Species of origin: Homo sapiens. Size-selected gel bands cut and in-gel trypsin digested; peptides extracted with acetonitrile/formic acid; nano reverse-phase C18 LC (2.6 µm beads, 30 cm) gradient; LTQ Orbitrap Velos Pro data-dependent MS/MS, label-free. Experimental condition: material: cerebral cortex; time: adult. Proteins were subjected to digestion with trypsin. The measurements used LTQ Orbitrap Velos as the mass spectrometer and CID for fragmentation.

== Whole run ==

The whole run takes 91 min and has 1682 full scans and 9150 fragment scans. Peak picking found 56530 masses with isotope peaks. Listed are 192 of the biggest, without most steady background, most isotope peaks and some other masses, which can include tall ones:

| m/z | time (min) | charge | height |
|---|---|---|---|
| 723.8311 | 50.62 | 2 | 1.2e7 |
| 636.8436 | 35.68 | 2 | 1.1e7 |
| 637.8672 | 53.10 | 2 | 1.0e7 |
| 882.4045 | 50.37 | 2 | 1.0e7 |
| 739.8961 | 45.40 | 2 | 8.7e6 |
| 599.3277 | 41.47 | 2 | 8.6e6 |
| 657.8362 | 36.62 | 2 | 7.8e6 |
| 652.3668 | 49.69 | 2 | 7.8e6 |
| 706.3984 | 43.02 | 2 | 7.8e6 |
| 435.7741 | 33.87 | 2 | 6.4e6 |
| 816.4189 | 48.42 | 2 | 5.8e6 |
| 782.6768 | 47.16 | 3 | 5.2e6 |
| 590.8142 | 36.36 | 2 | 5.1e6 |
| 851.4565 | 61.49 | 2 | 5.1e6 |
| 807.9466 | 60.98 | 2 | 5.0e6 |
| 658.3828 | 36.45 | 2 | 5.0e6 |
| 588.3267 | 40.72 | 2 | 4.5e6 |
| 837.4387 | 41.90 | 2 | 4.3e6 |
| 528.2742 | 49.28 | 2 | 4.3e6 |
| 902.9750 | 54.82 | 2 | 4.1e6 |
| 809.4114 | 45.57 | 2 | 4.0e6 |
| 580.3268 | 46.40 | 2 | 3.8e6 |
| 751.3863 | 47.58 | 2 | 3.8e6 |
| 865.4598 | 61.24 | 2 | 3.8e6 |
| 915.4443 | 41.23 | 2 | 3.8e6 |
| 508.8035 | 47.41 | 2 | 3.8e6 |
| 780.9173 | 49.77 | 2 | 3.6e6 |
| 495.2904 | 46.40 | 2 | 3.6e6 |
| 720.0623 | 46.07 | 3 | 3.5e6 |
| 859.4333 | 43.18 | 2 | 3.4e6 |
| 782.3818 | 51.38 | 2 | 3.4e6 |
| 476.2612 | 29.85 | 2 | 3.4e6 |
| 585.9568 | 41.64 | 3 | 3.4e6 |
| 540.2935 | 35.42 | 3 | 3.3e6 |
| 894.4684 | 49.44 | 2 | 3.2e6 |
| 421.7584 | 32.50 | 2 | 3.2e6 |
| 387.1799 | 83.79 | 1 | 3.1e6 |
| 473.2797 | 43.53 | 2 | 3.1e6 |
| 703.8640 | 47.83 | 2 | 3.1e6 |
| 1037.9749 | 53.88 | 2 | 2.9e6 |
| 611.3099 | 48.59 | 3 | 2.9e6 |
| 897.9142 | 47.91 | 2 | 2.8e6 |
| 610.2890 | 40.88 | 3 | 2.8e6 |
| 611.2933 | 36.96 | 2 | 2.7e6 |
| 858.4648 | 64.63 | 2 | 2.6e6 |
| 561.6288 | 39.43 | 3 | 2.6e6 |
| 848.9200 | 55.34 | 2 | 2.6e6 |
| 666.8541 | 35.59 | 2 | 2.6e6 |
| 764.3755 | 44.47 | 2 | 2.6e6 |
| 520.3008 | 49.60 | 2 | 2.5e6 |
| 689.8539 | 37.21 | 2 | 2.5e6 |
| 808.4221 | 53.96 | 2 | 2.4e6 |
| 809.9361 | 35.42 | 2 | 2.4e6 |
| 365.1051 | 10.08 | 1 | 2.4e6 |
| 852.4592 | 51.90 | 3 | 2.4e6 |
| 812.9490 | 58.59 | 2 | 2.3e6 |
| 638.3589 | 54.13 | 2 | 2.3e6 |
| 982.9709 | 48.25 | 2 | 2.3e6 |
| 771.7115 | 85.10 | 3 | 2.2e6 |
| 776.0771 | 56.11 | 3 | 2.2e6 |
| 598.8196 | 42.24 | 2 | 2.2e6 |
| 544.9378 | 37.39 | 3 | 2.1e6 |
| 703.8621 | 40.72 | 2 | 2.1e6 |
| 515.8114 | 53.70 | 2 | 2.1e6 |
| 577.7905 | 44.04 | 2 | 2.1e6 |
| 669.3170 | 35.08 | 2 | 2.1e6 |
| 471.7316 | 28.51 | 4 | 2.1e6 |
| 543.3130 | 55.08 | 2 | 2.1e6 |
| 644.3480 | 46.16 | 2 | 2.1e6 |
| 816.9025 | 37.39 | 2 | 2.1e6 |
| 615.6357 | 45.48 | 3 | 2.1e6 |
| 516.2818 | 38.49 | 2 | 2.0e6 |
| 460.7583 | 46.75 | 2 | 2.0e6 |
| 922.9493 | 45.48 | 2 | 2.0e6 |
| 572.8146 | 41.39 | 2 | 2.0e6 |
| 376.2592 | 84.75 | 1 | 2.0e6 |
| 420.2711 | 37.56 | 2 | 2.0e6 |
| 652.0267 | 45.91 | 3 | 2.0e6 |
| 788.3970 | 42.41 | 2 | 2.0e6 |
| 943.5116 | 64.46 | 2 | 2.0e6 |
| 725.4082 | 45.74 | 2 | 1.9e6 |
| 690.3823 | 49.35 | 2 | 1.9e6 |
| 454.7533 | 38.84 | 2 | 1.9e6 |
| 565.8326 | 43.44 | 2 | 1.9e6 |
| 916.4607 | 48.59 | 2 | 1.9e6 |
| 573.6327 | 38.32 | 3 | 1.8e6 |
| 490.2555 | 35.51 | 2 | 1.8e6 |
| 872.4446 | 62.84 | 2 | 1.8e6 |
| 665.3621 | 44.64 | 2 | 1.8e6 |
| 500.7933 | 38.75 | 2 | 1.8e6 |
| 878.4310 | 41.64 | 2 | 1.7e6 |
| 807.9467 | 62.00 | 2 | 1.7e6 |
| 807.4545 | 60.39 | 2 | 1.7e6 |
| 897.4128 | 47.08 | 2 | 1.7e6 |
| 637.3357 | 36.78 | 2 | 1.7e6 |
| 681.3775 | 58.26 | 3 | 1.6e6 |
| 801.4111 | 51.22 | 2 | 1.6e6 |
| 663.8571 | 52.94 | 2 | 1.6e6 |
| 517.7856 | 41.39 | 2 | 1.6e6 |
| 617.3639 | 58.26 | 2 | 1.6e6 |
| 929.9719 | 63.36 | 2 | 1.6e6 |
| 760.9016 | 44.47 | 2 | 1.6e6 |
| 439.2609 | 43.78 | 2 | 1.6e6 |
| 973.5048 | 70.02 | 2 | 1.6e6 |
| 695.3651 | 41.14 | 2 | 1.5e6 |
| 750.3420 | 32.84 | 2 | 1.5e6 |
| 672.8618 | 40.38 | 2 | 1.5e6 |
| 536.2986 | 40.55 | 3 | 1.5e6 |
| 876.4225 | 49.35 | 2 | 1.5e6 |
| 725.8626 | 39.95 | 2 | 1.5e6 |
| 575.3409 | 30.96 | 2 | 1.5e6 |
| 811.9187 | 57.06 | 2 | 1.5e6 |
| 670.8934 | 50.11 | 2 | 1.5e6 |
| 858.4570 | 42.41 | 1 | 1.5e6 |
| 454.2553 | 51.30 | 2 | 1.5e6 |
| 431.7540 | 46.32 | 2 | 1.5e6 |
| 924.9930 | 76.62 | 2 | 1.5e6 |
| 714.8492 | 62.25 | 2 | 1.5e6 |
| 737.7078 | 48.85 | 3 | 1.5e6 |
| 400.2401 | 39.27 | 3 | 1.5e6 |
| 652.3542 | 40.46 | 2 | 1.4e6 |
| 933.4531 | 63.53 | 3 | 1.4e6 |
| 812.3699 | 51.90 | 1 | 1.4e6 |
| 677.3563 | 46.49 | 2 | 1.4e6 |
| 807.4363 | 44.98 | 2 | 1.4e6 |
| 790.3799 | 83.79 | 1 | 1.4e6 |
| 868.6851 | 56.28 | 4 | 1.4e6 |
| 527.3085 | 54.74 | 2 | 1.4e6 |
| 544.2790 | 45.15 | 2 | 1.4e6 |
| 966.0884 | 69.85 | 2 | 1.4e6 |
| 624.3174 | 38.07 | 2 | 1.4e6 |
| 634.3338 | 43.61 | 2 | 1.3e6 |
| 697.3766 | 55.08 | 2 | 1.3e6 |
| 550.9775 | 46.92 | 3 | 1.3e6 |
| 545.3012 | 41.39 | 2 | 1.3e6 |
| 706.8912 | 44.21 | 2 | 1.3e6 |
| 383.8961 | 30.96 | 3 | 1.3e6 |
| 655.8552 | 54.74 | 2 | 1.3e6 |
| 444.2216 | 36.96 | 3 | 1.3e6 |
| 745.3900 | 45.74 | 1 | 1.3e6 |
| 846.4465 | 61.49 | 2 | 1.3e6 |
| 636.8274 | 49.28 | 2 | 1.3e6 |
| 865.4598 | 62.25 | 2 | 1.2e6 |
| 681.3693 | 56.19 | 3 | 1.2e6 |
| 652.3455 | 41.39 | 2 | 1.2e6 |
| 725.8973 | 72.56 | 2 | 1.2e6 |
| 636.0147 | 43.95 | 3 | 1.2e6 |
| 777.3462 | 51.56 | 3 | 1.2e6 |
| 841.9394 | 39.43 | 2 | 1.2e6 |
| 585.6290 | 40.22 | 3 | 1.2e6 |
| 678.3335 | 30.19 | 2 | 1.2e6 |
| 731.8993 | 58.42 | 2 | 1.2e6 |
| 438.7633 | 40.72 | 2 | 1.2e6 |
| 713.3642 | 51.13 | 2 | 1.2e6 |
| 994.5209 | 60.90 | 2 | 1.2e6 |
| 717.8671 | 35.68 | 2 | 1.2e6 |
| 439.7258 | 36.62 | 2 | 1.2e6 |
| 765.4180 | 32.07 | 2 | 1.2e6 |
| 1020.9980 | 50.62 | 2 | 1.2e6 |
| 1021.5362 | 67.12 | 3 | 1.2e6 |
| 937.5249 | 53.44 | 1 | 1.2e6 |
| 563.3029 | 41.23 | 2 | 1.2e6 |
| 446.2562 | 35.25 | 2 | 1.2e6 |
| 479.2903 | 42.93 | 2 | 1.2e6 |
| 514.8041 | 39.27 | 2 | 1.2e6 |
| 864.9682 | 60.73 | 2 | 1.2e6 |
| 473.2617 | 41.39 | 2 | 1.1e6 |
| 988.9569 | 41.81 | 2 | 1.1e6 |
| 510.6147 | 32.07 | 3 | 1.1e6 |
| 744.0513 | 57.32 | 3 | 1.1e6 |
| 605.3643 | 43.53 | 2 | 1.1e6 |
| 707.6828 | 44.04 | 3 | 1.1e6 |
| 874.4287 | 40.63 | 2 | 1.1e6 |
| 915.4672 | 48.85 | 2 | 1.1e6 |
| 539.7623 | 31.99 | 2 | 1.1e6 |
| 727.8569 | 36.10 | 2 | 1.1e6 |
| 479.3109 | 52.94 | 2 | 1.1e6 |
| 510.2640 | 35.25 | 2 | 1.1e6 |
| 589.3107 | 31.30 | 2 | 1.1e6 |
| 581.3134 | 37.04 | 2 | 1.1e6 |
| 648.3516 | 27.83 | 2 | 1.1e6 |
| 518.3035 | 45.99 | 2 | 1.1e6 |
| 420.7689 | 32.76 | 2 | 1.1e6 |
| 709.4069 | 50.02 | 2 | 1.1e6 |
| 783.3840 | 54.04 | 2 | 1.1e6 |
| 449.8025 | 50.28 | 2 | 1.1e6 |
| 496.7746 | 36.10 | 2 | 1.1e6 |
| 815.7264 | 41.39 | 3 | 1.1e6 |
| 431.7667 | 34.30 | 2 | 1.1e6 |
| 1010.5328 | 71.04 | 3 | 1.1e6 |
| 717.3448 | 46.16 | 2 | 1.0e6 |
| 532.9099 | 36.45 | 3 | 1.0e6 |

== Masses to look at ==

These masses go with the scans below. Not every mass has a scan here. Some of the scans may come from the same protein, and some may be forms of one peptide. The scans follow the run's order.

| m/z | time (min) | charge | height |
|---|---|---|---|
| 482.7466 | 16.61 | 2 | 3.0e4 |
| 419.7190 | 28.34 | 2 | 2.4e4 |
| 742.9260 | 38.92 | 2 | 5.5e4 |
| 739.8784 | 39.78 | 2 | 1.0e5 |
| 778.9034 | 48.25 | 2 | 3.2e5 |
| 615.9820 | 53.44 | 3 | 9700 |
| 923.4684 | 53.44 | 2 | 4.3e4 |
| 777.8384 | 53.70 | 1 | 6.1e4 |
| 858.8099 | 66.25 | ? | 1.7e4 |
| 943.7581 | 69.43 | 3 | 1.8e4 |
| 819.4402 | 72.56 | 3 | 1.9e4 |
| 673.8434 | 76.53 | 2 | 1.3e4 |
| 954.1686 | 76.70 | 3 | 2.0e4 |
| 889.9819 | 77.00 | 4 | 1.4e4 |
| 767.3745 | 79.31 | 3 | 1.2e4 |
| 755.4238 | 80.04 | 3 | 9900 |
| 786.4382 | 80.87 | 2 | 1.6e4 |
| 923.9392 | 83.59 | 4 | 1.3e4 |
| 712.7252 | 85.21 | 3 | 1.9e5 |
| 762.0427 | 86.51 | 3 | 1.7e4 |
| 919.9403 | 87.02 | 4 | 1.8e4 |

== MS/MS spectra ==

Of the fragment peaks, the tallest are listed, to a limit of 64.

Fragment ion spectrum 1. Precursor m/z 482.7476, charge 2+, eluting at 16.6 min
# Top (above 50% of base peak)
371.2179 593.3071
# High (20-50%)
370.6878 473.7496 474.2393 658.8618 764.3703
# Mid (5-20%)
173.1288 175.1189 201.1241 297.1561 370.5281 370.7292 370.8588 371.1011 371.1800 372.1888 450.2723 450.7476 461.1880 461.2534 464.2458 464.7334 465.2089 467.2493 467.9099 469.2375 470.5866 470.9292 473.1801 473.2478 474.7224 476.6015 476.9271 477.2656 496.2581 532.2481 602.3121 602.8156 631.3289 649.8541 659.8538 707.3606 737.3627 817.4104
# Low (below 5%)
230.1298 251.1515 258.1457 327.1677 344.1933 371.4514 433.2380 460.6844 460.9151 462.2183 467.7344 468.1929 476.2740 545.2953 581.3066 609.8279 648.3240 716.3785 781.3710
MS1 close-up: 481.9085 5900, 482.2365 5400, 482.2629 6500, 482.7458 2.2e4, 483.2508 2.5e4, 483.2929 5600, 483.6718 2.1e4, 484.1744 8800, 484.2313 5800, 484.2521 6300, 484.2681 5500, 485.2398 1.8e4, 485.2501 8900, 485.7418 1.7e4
Marked peaks:
y1 +R 175.1189
y4 +SAY 496.2581
y5 +P 593.3071
y5^2 297.1561
y7 +GN 764.3703
b2 +SL 201.1241
b3 +G 258.1457
b4 +N 372.1888
b5 +P 469.2375
a2 173.1288
a4 344.1933
prec-NH3^2 474.2393
Candidate: SLGNPSAYR (prob. 0.95)

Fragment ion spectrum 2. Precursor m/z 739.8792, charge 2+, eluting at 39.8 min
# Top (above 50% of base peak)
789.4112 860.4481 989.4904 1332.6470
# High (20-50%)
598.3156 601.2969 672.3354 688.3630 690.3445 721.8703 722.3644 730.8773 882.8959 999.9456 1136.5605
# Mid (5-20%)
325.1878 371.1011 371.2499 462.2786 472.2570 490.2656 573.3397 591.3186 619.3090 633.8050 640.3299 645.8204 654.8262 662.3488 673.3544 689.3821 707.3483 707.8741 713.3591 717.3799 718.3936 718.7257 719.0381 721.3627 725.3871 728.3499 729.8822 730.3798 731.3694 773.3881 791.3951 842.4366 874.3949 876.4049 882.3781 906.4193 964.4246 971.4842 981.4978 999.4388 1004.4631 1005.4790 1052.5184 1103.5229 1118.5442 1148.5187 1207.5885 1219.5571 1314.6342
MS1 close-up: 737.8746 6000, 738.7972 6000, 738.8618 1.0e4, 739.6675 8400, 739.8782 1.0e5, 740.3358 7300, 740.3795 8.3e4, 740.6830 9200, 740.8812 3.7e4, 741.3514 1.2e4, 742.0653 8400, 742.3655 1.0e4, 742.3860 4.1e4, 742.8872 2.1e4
Marked peaks:
y5 573.3397
y6 +D 688.3630
y7 +T 789.4112
y8 +A 860.4481
y9 +E 989.4904
y10 +F 1136.5605
y11 +A 1207.5885
y12^2 +T 654.8262
b5 490.2656
b6 +E 619.3090
b7 +A 690.3445
b8 +T 791.3951
b9 +D 906.4193
b11 +NQ 1148.5187
b12 +A 1219.5571
b13 +I 1332.6470
y8-H2O 842.4366
y9-H2O 971.4842
y10-H2O 1118.5442
y12-H2O^2 645.8204
b4-H2O 325.1878
b5-H2O 472.2570
b6-H2O 601.2969
b7-H2O 672.3354
b8-H2O 773.3881
b13-H2O 1314.6342
a6 591.3186
a7 662.3488
prec-H2O^2 730.8773
prec-NH3^2 731.3694
Candidate: GLTAFEATDNQAIK (prob. 0.99)

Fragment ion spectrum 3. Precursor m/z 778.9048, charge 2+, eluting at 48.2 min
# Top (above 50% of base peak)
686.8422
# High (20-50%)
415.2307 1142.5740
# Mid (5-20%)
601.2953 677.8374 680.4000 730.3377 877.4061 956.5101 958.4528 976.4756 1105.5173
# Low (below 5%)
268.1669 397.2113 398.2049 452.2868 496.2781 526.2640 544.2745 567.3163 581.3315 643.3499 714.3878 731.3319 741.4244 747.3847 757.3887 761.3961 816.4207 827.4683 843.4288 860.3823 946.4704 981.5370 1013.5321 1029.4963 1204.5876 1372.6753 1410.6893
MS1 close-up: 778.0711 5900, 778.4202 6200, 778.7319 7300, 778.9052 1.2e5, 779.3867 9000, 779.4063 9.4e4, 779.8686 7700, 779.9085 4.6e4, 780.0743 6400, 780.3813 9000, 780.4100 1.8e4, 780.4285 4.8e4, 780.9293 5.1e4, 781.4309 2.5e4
Marked peaks:
y4 415.2307
y5 +E 544.2745
y6 +G 601.2953
y7 +E 730.3377
y8 +F 877.4061
y9 +V 976.4756
y10 +E 1105.5173
y11 +V 1204.5876
y13 +PA 1372.6753
y13^2 686.8422
b5 452.2868
b6 +E 581.3315
b7 +V 680.4000
b8 +F 827.4683
b9 +E 956.5101
b10 +G 1013.5321
b11 +E 1142.5740
b14 +PGN 1410.6893
y4-NH3 398.2049
y5-H2O 526.2640
y8-NH3 860.3823
y13-H2O^2 677.8374
int PAV 268.1669
int PAVE 397.2113
int PAVEV 496.2781
int PAVEVF 643.3499
Candidate: AIPAVEVFEGEPGNK (prob. 0.99)

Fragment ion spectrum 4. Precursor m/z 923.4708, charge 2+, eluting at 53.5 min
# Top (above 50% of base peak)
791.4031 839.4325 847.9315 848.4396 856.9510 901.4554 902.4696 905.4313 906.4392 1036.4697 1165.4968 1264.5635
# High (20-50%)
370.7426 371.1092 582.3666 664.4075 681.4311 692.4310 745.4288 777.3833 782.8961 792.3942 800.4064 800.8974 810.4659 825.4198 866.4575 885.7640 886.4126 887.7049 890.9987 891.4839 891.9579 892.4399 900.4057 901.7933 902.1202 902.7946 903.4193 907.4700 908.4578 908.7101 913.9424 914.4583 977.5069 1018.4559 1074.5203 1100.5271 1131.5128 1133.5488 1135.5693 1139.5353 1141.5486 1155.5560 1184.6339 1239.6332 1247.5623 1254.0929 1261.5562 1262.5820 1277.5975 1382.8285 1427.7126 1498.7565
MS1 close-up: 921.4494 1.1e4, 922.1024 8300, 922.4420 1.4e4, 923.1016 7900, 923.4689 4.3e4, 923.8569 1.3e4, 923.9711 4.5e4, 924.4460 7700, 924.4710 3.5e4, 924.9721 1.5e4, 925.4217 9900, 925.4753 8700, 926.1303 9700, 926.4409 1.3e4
Marked peaks:
y8 905.4313
y9 +M 1036.4697
y10 +E 1165.4968
y11 +V 1264.5635
b5 582.3666
b6 +V 681.4311
b7 +E 810.4659
b10 +MKD 1184.6339
b12 +EN 1427.7126
b13 +A 1498.7565
b14^2 +T 800.4064
b15^2 +L 856.9510
y9-H2O 1018.4559
y11-NH3 1247.5623
b6-NH3 664.4075
b14-H2O^2 791.4031
b15-H2O^2 847.9315
b15-NH3^2 848.4396
prec-H2O^2 914.4583
y8 iso1 906.4392
Candidate: LQLNIVEMKDENATLD (prob. 0.99)

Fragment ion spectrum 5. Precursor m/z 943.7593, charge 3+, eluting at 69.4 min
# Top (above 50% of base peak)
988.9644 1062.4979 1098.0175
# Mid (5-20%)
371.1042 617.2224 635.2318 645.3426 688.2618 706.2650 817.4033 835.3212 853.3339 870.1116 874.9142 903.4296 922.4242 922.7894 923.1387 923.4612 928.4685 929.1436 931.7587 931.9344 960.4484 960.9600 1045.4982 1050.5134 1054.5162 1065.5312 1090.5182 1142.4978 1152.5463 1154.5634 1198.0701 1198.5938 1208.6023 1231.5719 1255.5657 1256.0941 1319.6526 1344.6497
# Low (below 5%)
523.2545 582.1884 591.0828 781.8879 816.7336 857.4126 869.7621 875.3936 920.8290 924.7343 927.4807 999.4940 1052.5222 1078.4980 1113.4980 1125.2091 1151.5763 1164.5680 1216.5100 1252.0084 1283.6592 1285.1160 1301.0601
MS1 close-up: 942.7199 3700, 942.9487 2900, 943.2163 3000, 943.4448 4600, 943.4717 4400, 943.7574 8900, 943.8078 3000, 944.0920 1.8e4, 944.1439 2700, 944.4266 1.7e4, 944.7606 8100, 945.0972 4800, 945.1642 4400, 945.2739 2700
Marked peaks:
y5 645.3426
y7 +GD 817.4033
y9 +LD 1045.4982
y9^2 523.2545
y10 +W 1231.5719
y11 +L 1344.6497
y13^2 +FA 781.8879
y15^2 +GE 874.9142
y16^2 +G 903.4296
y17^2 +G 931.9344
y18^2 +G 960.4484
y19^2 +G 988.9644
y20^2 +F 1062.4979
y21^2 +A 1098.0175
y22^2 +L 1154.5634
y23^2 +S 1198.0701
y24^2 +D 1255.5657
b6 635.2318
b7 +A 706.2650
b8 +F 853.3339
b6-H2O 617.2224
b7-H2O 688.2618
b8-H2O 835.3212
prec-CH4SO^3 922.4242
Candidate: GDM[Oxidation]DSLAFGGGGGEFALWLDGDLYHGR (prob. 0.99)

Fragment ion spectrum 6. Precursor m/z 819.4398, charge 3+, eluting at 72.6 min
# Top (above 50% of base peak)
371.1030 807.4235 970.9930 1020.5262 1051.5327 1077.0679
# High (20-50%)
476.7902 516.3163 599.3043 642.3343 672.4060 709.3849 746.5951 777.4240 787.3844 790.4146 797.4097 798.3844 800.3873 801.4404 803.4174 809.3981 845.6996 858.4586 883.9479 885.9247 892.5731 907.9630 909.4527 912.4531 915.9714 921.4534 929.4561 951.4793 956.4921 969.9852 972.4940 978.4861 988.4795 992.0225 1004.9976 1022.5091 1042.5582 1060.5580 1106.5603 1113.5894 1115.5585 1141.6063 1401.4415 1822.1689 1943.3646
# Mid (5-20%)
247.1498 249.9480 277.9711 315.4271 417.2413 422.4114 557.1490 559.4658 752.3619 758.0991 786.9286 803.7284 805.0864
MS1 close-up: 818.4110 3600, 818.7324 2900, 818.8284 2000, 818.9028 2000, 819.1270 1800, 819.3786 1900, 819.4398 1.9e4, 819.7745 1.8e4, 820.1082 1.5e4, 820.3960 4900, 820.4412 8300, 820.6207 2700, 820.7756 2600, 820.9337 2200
Marked peaks:
y3 +LER 417.2413
y4 +V 516.3163
y6 +GV 672.4060
y7 +Q[Deamidated] 801.4404
y8 +G 858.4586
y10 +TT 1060.5580
y19^2 1051.5327
y20^2 +Q 1115.5585
b11^2 642.3343
b17^2 921.4534
b18^2 +V 970.9930
b19^2 +V 1020.5262
b20^2 +L 1077.0679
b21^2 +E 1141.6063
y10-H2O 1042.5582
y20-H2O^2 1106.5603
b16-H2O^2 883.9479
b17-H2O^2 912.4531
Candidate: LLQYSDALEHLLTTGQ[Deamidated]GVVLER (prob. 0.99)

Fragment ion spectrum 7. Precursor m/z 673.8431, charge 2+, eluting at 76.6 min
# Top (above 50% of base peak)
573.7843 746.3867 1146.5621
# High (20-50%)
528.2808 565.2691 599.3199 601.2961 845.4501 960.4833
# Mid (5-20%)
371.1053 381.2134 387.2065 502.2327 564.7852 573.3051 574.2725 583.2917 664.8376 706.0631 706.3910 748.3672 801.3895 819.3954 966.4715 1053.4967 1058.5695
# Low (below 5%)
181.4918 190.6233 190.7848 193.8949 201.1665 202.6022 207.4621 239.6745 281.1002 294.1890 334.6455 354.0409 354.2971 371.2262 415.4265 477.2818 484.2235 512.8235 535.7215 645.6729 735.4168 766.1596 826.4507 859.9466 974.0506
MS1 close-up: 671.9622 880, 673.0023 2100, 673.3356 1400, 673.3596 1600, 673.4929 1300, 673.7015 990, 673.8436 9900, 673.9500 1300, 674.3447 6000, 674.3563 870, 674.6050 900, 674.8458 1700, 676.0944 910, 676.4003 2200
Marked peaks:
y3 +SFK 381.2134
y4 +F 528.2808
y5 +A 599.3199
y6 +F 746.3867
y7 +V 845.4501
y8 +D 960.4833
y9 +W 1146.5621
y9^2 573.7843
b3 +SLW 387.2065
b4 +D 502.2327
b5 +V 601.2961
b6 +F 748.3672
b7 +A 819.3954
b8 +F 966.4715
b9 +S 1053.4967
y9-H2O^2 564.7852
y9-NH3^2 565.2691
b4-H2O 484.2235
b5-H2O 583.2917
b7-H2O 801.3895
a5 573.3051
prec-H2O^2 664.8376
Candidate: SLWDVFAFSFK (prob. 0.99)

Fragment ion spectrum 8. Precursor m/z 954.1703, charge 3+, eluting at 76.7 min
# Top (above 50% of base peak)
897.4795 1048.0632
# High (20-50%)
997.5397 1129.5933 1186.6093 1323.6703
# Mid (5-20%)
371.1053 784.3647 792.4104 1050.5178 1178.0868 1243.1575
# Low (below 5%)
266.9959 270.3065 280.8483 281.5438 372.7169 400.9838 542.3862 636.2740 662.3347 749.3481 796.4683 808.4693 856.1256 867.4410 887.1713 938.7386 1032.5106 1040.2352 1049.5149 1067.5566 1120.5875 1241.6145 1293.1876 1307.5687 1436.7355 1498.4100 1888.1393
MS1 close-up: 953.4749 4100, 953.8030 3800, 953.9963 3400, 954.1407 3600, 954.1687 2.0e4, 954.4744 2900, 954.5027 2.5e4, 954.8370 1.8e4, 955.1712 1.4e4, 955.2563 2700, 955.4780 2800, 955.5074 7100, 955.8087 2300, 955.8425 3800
Marked peaks:
y7 784.3647
y12 1323.6703
y12^2 662.3347
y13 +L 1436.7355
y14^2 +F 792.4104
y16^2 +PI 897.4795
y18^2 +SI 997.5397
y19^2 +T 1048.0632
y20^2 +Y 1129.5933
y21^2 +N 1186.6093
y22^2 +L 1243.1575
y20-H2O^2 1120.5875
b6-NH3 749.3481
b9-NH3 1050.5178
Candidate: FEVLNYTSIPIFLPEVTIGAHQTDR (prob. 0.90)

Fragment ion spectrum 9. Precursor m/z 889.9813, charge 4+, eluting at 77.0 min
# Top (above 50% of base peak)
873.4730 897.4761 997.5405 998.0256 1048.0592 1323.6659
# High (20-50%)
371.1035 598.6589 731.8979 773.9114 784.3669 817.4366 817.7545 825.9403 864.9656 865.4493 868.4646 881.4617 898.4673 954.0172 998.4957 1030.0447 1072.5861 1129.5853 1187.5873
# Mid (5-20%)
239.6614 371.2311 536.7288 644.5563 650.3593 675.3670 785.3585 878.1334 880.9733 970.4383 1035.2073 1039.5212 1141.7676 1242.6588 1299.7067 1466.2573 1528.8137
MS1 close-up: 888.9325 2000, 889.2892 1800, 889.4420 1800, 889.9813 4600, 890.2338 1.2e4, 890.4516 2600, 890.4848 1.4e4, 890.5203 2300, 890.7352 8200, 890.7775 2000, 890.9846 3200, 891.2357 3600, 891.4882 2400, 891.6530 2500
Compared with scan 8, this peptide measures about 696.41 Da heavier. Shared peaks include that scan's y7, y12, y16^2, y18^2, y19^2 and y20^2.
Marked peaks:
y7 784.3669
y9 +TI 998.4957
y12 +PEV 1323.6659
y16^2 897.4761
y16^3 598.6589
y17^2 +I 954.0172
y18^2 +S 997.5405
y19^2 +T 1048.0592
y20^2 +Y 1129.5853
y27^3 1035.2073
b9 1072.5861
b11 +LN 1299.7067
b11^2 650.3593
b12^2 +Y 731.8979
b14^2 +TS 825.9403
b13-NH3^2 773.9114
b14-NH3^2 817.4366
b15-H2O^2 873.4730
Candidate: LLVQDKFEVLNYTSIPIFLPEVTIGAHQTDR (prob. 0.90)

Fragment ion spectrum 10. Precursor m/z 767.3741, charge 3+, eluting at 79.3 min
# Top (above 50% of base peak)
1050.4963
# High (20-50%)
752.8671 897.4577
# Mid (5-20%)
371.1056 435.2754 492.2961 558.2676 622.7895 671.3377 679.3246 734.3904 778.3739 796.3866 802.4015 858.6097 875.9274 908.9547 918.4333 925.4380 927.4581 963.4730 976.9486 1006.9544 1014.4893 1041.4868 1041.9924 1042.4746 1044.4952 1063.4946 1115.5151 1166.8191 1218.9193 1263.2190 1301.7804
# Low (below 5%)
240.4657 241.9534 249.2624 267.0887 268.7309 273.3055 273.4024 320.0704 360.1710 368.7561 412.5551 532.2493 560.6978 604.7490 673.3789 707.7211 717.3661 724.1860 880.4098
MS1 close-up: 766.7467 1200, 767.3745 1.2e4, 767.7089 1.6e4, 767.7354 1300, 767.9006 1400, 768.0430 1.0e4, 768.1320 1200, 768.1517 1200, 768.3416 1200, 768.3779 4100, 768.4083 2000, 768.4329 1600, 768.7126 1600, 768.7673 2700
Marked peaks:
y3 +FIR 435.2754
y4 +G 492.2961
y6 +NQ 734.3904
y7 +Y 897.4577
y8 +M[Oxidation] 1044.4952
y9 +A 1115.5151
y9^2 558.2676
y10^2 +E 622.7895
y11^2 +L 679.3246
y12^2 +F 752.8671
y13^2 +V 802.4015
y14^2 +F 875.9274
y16^2 +SD 976.9486
y17^2 +F 1050.4963
b7 796.3866
y6-NH3 717.3661
y17-H2O^2 1041.4868
y17-NH3^2 1041.9924
b5-H2O 532.2493
b7-H2O 778.3739
b8-H2O 925.4380
Candidate: SIFSDFVFLEAM[Oxidation]YNQGFIR (prob. 0.99)

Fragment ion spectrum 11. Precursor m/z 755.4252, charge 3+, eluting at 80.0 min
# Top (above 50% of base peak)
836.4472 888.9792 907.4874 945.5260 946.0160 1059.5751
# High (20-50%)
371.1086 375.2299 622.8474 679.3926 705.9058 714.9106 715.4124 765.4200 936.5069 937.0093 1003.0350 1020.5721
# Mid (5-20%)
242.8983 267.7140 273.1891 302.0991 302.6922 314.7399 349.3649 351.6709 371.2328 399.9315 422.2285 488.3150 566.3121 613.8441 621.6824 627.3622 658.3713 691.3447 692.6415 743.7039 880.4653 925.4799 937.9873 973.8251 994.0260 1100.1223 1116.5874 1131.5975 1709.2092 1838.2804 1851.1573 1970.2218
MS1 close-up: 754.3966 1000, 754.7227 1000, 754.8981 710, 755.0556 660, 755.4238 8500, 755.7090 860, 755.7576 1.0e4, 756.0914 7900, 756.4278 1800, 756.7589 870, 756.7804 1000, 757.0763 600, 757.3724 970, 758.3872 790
Marked peaks:
y3 +DIK 375.2299
y4 +L 488.3150
y6 +NY 765.4200
y7 +A 836.4472
y8 +A 907.4874
y9 +L 1020.5721
b10 1131.5975
b10^2 566.3121
b11^2 +I 622.8474
b12^2 +L 679.3926
b13^2 +A 714.9106
b16^2 +ANY 888.9792
b17^2 +L 945.5260
b18^2 +D 1003.0350
b19^2 +I 1059.5751
b11-H2O^2 613.8441
b13-H2O^2 705.9058
b16-NH3^2 880.4653
b17-H2O^2 936.5069
b17-NH3^2 937.0093
b18-H2O^2 994.0260
b13^2 iso1 715.4124
Candidate: KVDQGTLFELILAANYLDIK (prob. 0.90)

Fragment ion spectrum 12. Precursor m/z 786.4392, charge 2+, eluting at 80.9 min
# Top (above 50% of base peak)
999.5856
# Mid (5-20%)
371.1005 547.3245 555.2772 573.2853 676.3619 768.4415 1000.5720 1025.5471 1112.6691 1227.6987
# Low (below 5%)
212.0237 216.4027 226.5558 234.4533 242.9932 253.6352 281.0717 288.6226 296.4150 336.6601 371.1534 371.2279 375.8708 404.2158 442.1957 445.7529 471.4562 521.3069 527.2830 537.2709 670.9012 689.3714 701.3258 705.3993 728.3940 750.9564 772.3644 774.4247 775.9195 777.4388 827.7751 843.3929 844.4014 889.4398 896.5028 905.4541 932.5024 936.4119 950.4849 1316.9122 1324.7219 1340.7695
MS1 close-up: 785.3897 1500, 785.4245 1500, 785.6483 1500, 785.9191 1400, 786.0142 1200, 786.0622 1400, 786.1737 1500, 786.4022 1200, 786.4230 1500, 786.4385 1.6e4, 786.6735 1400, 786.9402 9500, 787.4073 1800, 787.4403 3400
Marked peaks:
y4 547.3245
y5 +E 676.3619
y8 +PLL 999.5856
y9 +L 1112.6691
y10 +D 1227.6987
y11 +I 1340.7695
y11^2 670.9012
b6 573.2853
b9 +PLL 896.5028
b10 +E 1025.5471
b12 +WL 1324.7219
y12-H2O^2 705.3993
b5-H2O 442.1957
b6-H2O 555.2772
prec-H2O^2 777.4388
Candidate: GSSIDLPLLEWLTK (prob. 0.99)

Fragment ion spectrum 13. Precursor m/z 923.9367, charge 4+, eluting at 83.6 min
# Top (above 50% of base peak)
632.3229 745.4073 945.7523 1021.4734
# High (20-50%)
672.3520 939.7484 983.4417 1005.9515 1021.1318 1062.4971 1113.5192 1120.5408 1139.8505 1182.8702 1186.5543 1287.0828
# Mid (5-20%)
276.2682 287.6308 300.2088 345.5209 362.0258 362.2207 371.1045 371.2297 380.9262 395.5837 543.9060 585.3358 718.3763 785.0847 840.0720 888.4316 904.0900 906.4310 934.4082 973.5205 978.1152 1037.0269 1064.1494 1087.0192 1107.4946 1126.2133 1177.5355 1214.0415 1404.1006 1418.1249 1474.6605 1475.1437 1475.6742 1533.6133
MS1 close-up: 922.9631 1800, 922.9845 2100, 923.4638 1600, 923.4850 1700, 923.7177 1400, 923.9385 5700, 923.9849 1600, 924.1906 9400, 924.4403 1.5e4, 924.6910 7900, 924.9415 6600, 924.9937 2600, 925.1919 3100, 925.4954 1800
Marked peaks:
y5 632.3229
y6 +I 745.4073
y8 +DL 973.5205
y9 +M[Oxidation] 1120.5408
y16^2 1005.9515
y17^2 +I 1062.4971
y19^2 +FT 1186.5543
b6 672.3520
b16^2 906.4310
b22^2 1287.0828
b24^2 +M[Oxidation]D 1418.1249
b24^3 945.7523
b25^2 +L 1474.6605
b25^3 983.4417
b26^3 +I 1021.1318
b27^3 +E 1064.1494
b29^3 +QV 1139.8505
b30^3 +E 1182.8702
y19-H2O^2 1177.5355
b26^3 iso1 1021.4734
Candidate: SKEDLVSQGFTEFTIEDFHNTFM[Oxidation]DLIEQVEK (prob. 0.90)

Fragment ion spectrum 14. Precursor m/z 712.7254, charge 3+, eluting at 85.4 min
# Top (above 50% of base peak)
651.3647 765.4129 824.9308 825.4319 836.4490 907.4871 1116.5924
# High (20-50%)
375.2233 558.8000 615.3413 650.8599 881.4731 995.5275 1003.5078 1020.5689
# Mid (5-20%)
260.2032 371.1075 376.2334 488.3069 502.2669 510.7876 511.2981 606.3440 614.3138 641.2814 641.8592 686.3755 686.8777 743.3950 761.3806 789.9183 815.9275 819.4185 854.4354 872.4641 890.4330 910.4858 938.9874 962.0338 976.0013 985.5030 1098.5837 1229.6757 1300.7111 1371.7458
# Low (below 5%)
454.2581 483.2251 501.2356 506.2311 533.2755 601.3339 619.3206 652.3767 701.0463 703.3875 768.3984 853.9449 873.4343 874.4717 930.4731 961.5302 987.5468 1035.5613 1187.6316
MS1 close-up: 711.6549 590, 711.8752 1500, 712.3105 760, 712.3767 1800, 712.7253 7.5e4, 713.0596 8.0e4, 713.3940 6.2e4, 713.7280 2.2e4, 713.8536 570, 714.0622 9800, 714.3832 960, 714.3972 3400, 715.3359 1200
Against scan 11, the neutral mass is about 128.10 Da lighter. Shared peaks include that scan's y3, y4, y6, y7, y8 and y9. Moved by the same mass: scan 11's b10 to 1003.5078 (b9 here).
Marked peaks:
y3 +DIK 375.2233
y4 +L 488.3069
y5 +Y 651.3647
y6 +N 765.4129
y7 +A 836.4490
y8 +A 907.4871
y9 +L 1020.5689
y9^2 510.7876
y17^2 961.5302
b6 614.3138
b7 +F 761.3806
b9 +EL 1003.5078
b10 +I 1116.5924
b11 +L 1229.6757
b12 +A 1300.7111
b13 +A 1371.7458
y7-NH3 819.4185
b9-H2O 985.5030
b10-H2O 1098.5837
Candidate: VDQGTLFELILAANYLDIK (prob. 0.99)

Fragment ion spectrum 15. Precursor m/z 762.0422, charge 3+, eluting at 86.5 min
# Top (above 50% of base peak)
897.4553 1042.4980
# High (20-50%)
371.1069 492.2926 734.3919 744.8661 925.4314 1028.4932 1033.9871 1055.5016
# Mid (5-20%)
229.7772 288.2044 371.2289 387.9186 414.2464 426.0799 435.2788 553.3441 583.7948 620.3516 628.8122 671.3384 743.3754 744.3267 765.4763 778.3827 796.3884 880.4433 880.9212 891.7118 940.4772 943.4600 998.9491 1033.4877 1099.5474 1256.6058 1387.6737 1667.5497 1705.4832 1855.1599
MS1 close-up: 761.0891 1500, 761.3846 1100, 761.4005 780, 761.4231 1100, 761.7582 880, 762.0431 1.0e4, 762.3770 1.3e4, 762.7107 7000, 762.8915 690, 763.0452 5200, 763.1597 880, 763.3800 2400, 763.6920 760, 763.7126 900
Against scan 10, this peptide measures about 16.00 Da lighter. The peaks in common include scan 10's b7, y3, y4, y6 and y7. Shifted by that mass, divided by the ion's charge: that scan's y8 to 1028.4932, y11^2 to 671.3384, y12^2 to 744.8661, y17^2 to 1042.4980.
Marked peaks:
y2 +IR 288.2044
y3 +F 435.2788
y4 +G 492.2926
y5 +Q 620.3516
y6 +N 734.3919
y7 +Y 897.4553
y8 +M 1028.4932
y9 +A 1099.5474
y11^2 +LE 671.3384
y12^2 +F 744.8661
y17^2 1042.4980
b7 796.3884
b8 +F 943.4600
b11 +LEA 1256.6058
b12 +M 1387.6737
y7-NH3 880.4433
y17-H2O^2 1033.4877
y17-NH3^2 1033.9871
b7-H2O 778.3827
b8-H2O 925.4314
Candidate: SIFSDFVFLEAMYNQGFIR (prob. 0.99)

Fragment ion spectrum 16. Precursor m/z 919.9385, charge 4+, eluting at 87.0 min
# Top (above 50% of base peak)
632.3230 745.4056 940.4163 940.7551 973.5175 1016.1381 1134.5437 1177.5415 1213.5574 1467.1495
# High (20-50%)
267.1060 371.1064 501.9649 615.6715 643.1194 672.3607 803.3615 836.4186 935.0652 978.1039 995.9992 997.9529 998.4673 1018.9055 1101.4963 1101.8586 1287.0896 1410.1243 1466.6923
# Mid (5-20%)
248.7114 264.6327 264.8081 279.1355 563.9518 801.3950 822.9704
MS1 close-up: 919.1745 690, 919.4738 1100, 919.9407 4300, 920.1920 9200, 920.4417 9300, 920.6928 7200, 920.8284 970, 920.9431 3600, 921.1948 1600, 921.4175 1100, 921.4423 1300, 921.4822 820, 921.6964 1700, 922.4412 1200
Against scan 13, this peptide measures about 15.99 Da lighter. The peaks in common include scan 13's b6, b22^2, y5, y6 and y8. Shifted by that mass, divided by the ion's charge: scan 13's b24^2 to 1410.1243, b24^3 to 940.4163, b25^3 to 978.1039, b30^3 to 1177.5415, y16^2 to 997.9529.
Marked peaks:
y5 632.3230
y6 +I 745.4056
y8 +DL 973.5175
y16^2 997.9529
b6 672.3607
b21^2 1213.5574
b22^2 +F 1287.0896
b24^2 +MD 1410.1243
b24^3 940.4163
b25^3 +L 978.1039
b28^3 +IEQ 1101.4963
b30^3 +VE 1177.5415
b24^3 iso1 940.7551
Candidate: SKEDLVSQGFTEFTIEDFHNTFMDLIEQVEK (prob. 0.90)

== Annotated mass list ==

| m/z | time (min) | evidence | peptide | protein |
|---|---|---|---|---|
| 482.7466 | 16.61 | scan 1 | SLGNPSAYR | NEFM |
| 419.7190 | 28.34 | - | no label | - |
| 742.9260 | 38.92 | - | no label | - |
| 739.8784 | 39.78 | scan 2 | GLTAFEATDNQAIK | MTPN |
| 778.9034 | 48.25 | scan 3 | AIPAVEVFEGEPGNK | PRDX5 |
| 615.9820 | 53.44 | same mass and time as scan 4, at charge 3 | LQLNIVEMKDENATLD | DDAH1 |
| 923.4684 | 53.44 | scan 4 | LQLNIVEMKDENATLD | DDAH1 |
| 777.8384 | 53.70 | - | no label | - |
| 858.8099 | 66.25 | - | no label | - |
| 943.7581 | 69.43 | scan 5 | GDM[Oxidation]DSLAFGGGGGEFALWLDGDLYHGR | OXR1 |
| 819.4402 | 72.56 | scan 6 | LLQYSDALEHLLTTGQ[Deamidated]GVVLER | NDUFA10 |
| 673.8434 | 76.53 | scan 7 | SLWDVFAFSFK | CNTNAP1 |
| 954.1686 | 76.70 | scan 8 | FEVLNYTSIPIFLPEVTIGAHQTDR | NDUFA10 |
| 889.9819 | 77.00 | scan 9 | LLVQDKFEVLNYTSIPIFLPEVTIGAHQTDR | NDUFA10 |
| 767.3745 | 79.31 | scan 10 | SIFSDFVFLEAM[Oxidation]YNQGFIR | NDUFA10 |
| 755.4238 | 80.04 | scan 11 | KVDQGTLFELILAANYLDIK | SKP1 |
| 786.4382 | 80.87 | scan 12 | GSSIDLPLLEWLTK | GDA |
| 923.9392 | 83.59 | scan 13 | SKEDLVSQGFTEFTIEDFHNTFM[Oxidation]DLIEQVEK | OTUB1 |
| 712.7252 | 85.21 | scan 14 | VDQGTLFELILAANYLDIK | SKP1 |
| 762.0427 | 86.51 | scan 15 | SIFSDFVFLEAMYNQGFIR | NDUFA10 |
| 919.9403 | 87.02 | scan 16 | SKEDLVSQGFTEFTIEDFHNTFMDLIEQVEK | OTUB1 |

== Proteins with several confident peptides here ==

- Scans 6, 8, 9, 10 and 15: 4 peptides of NADH dehydrogenase [ubiquinone] 1 alpha subcomplex subunit 10, mitochondrial (NDUFA10, O95299). These scans cover residues 140-180 and 296-326 of its 355 residues.
- Scans 11 and 14: 2 peptides of S-phase kinase-associated protein 1 (SKP1, P63208). These scans cover residues 94-113 of its 163 residues.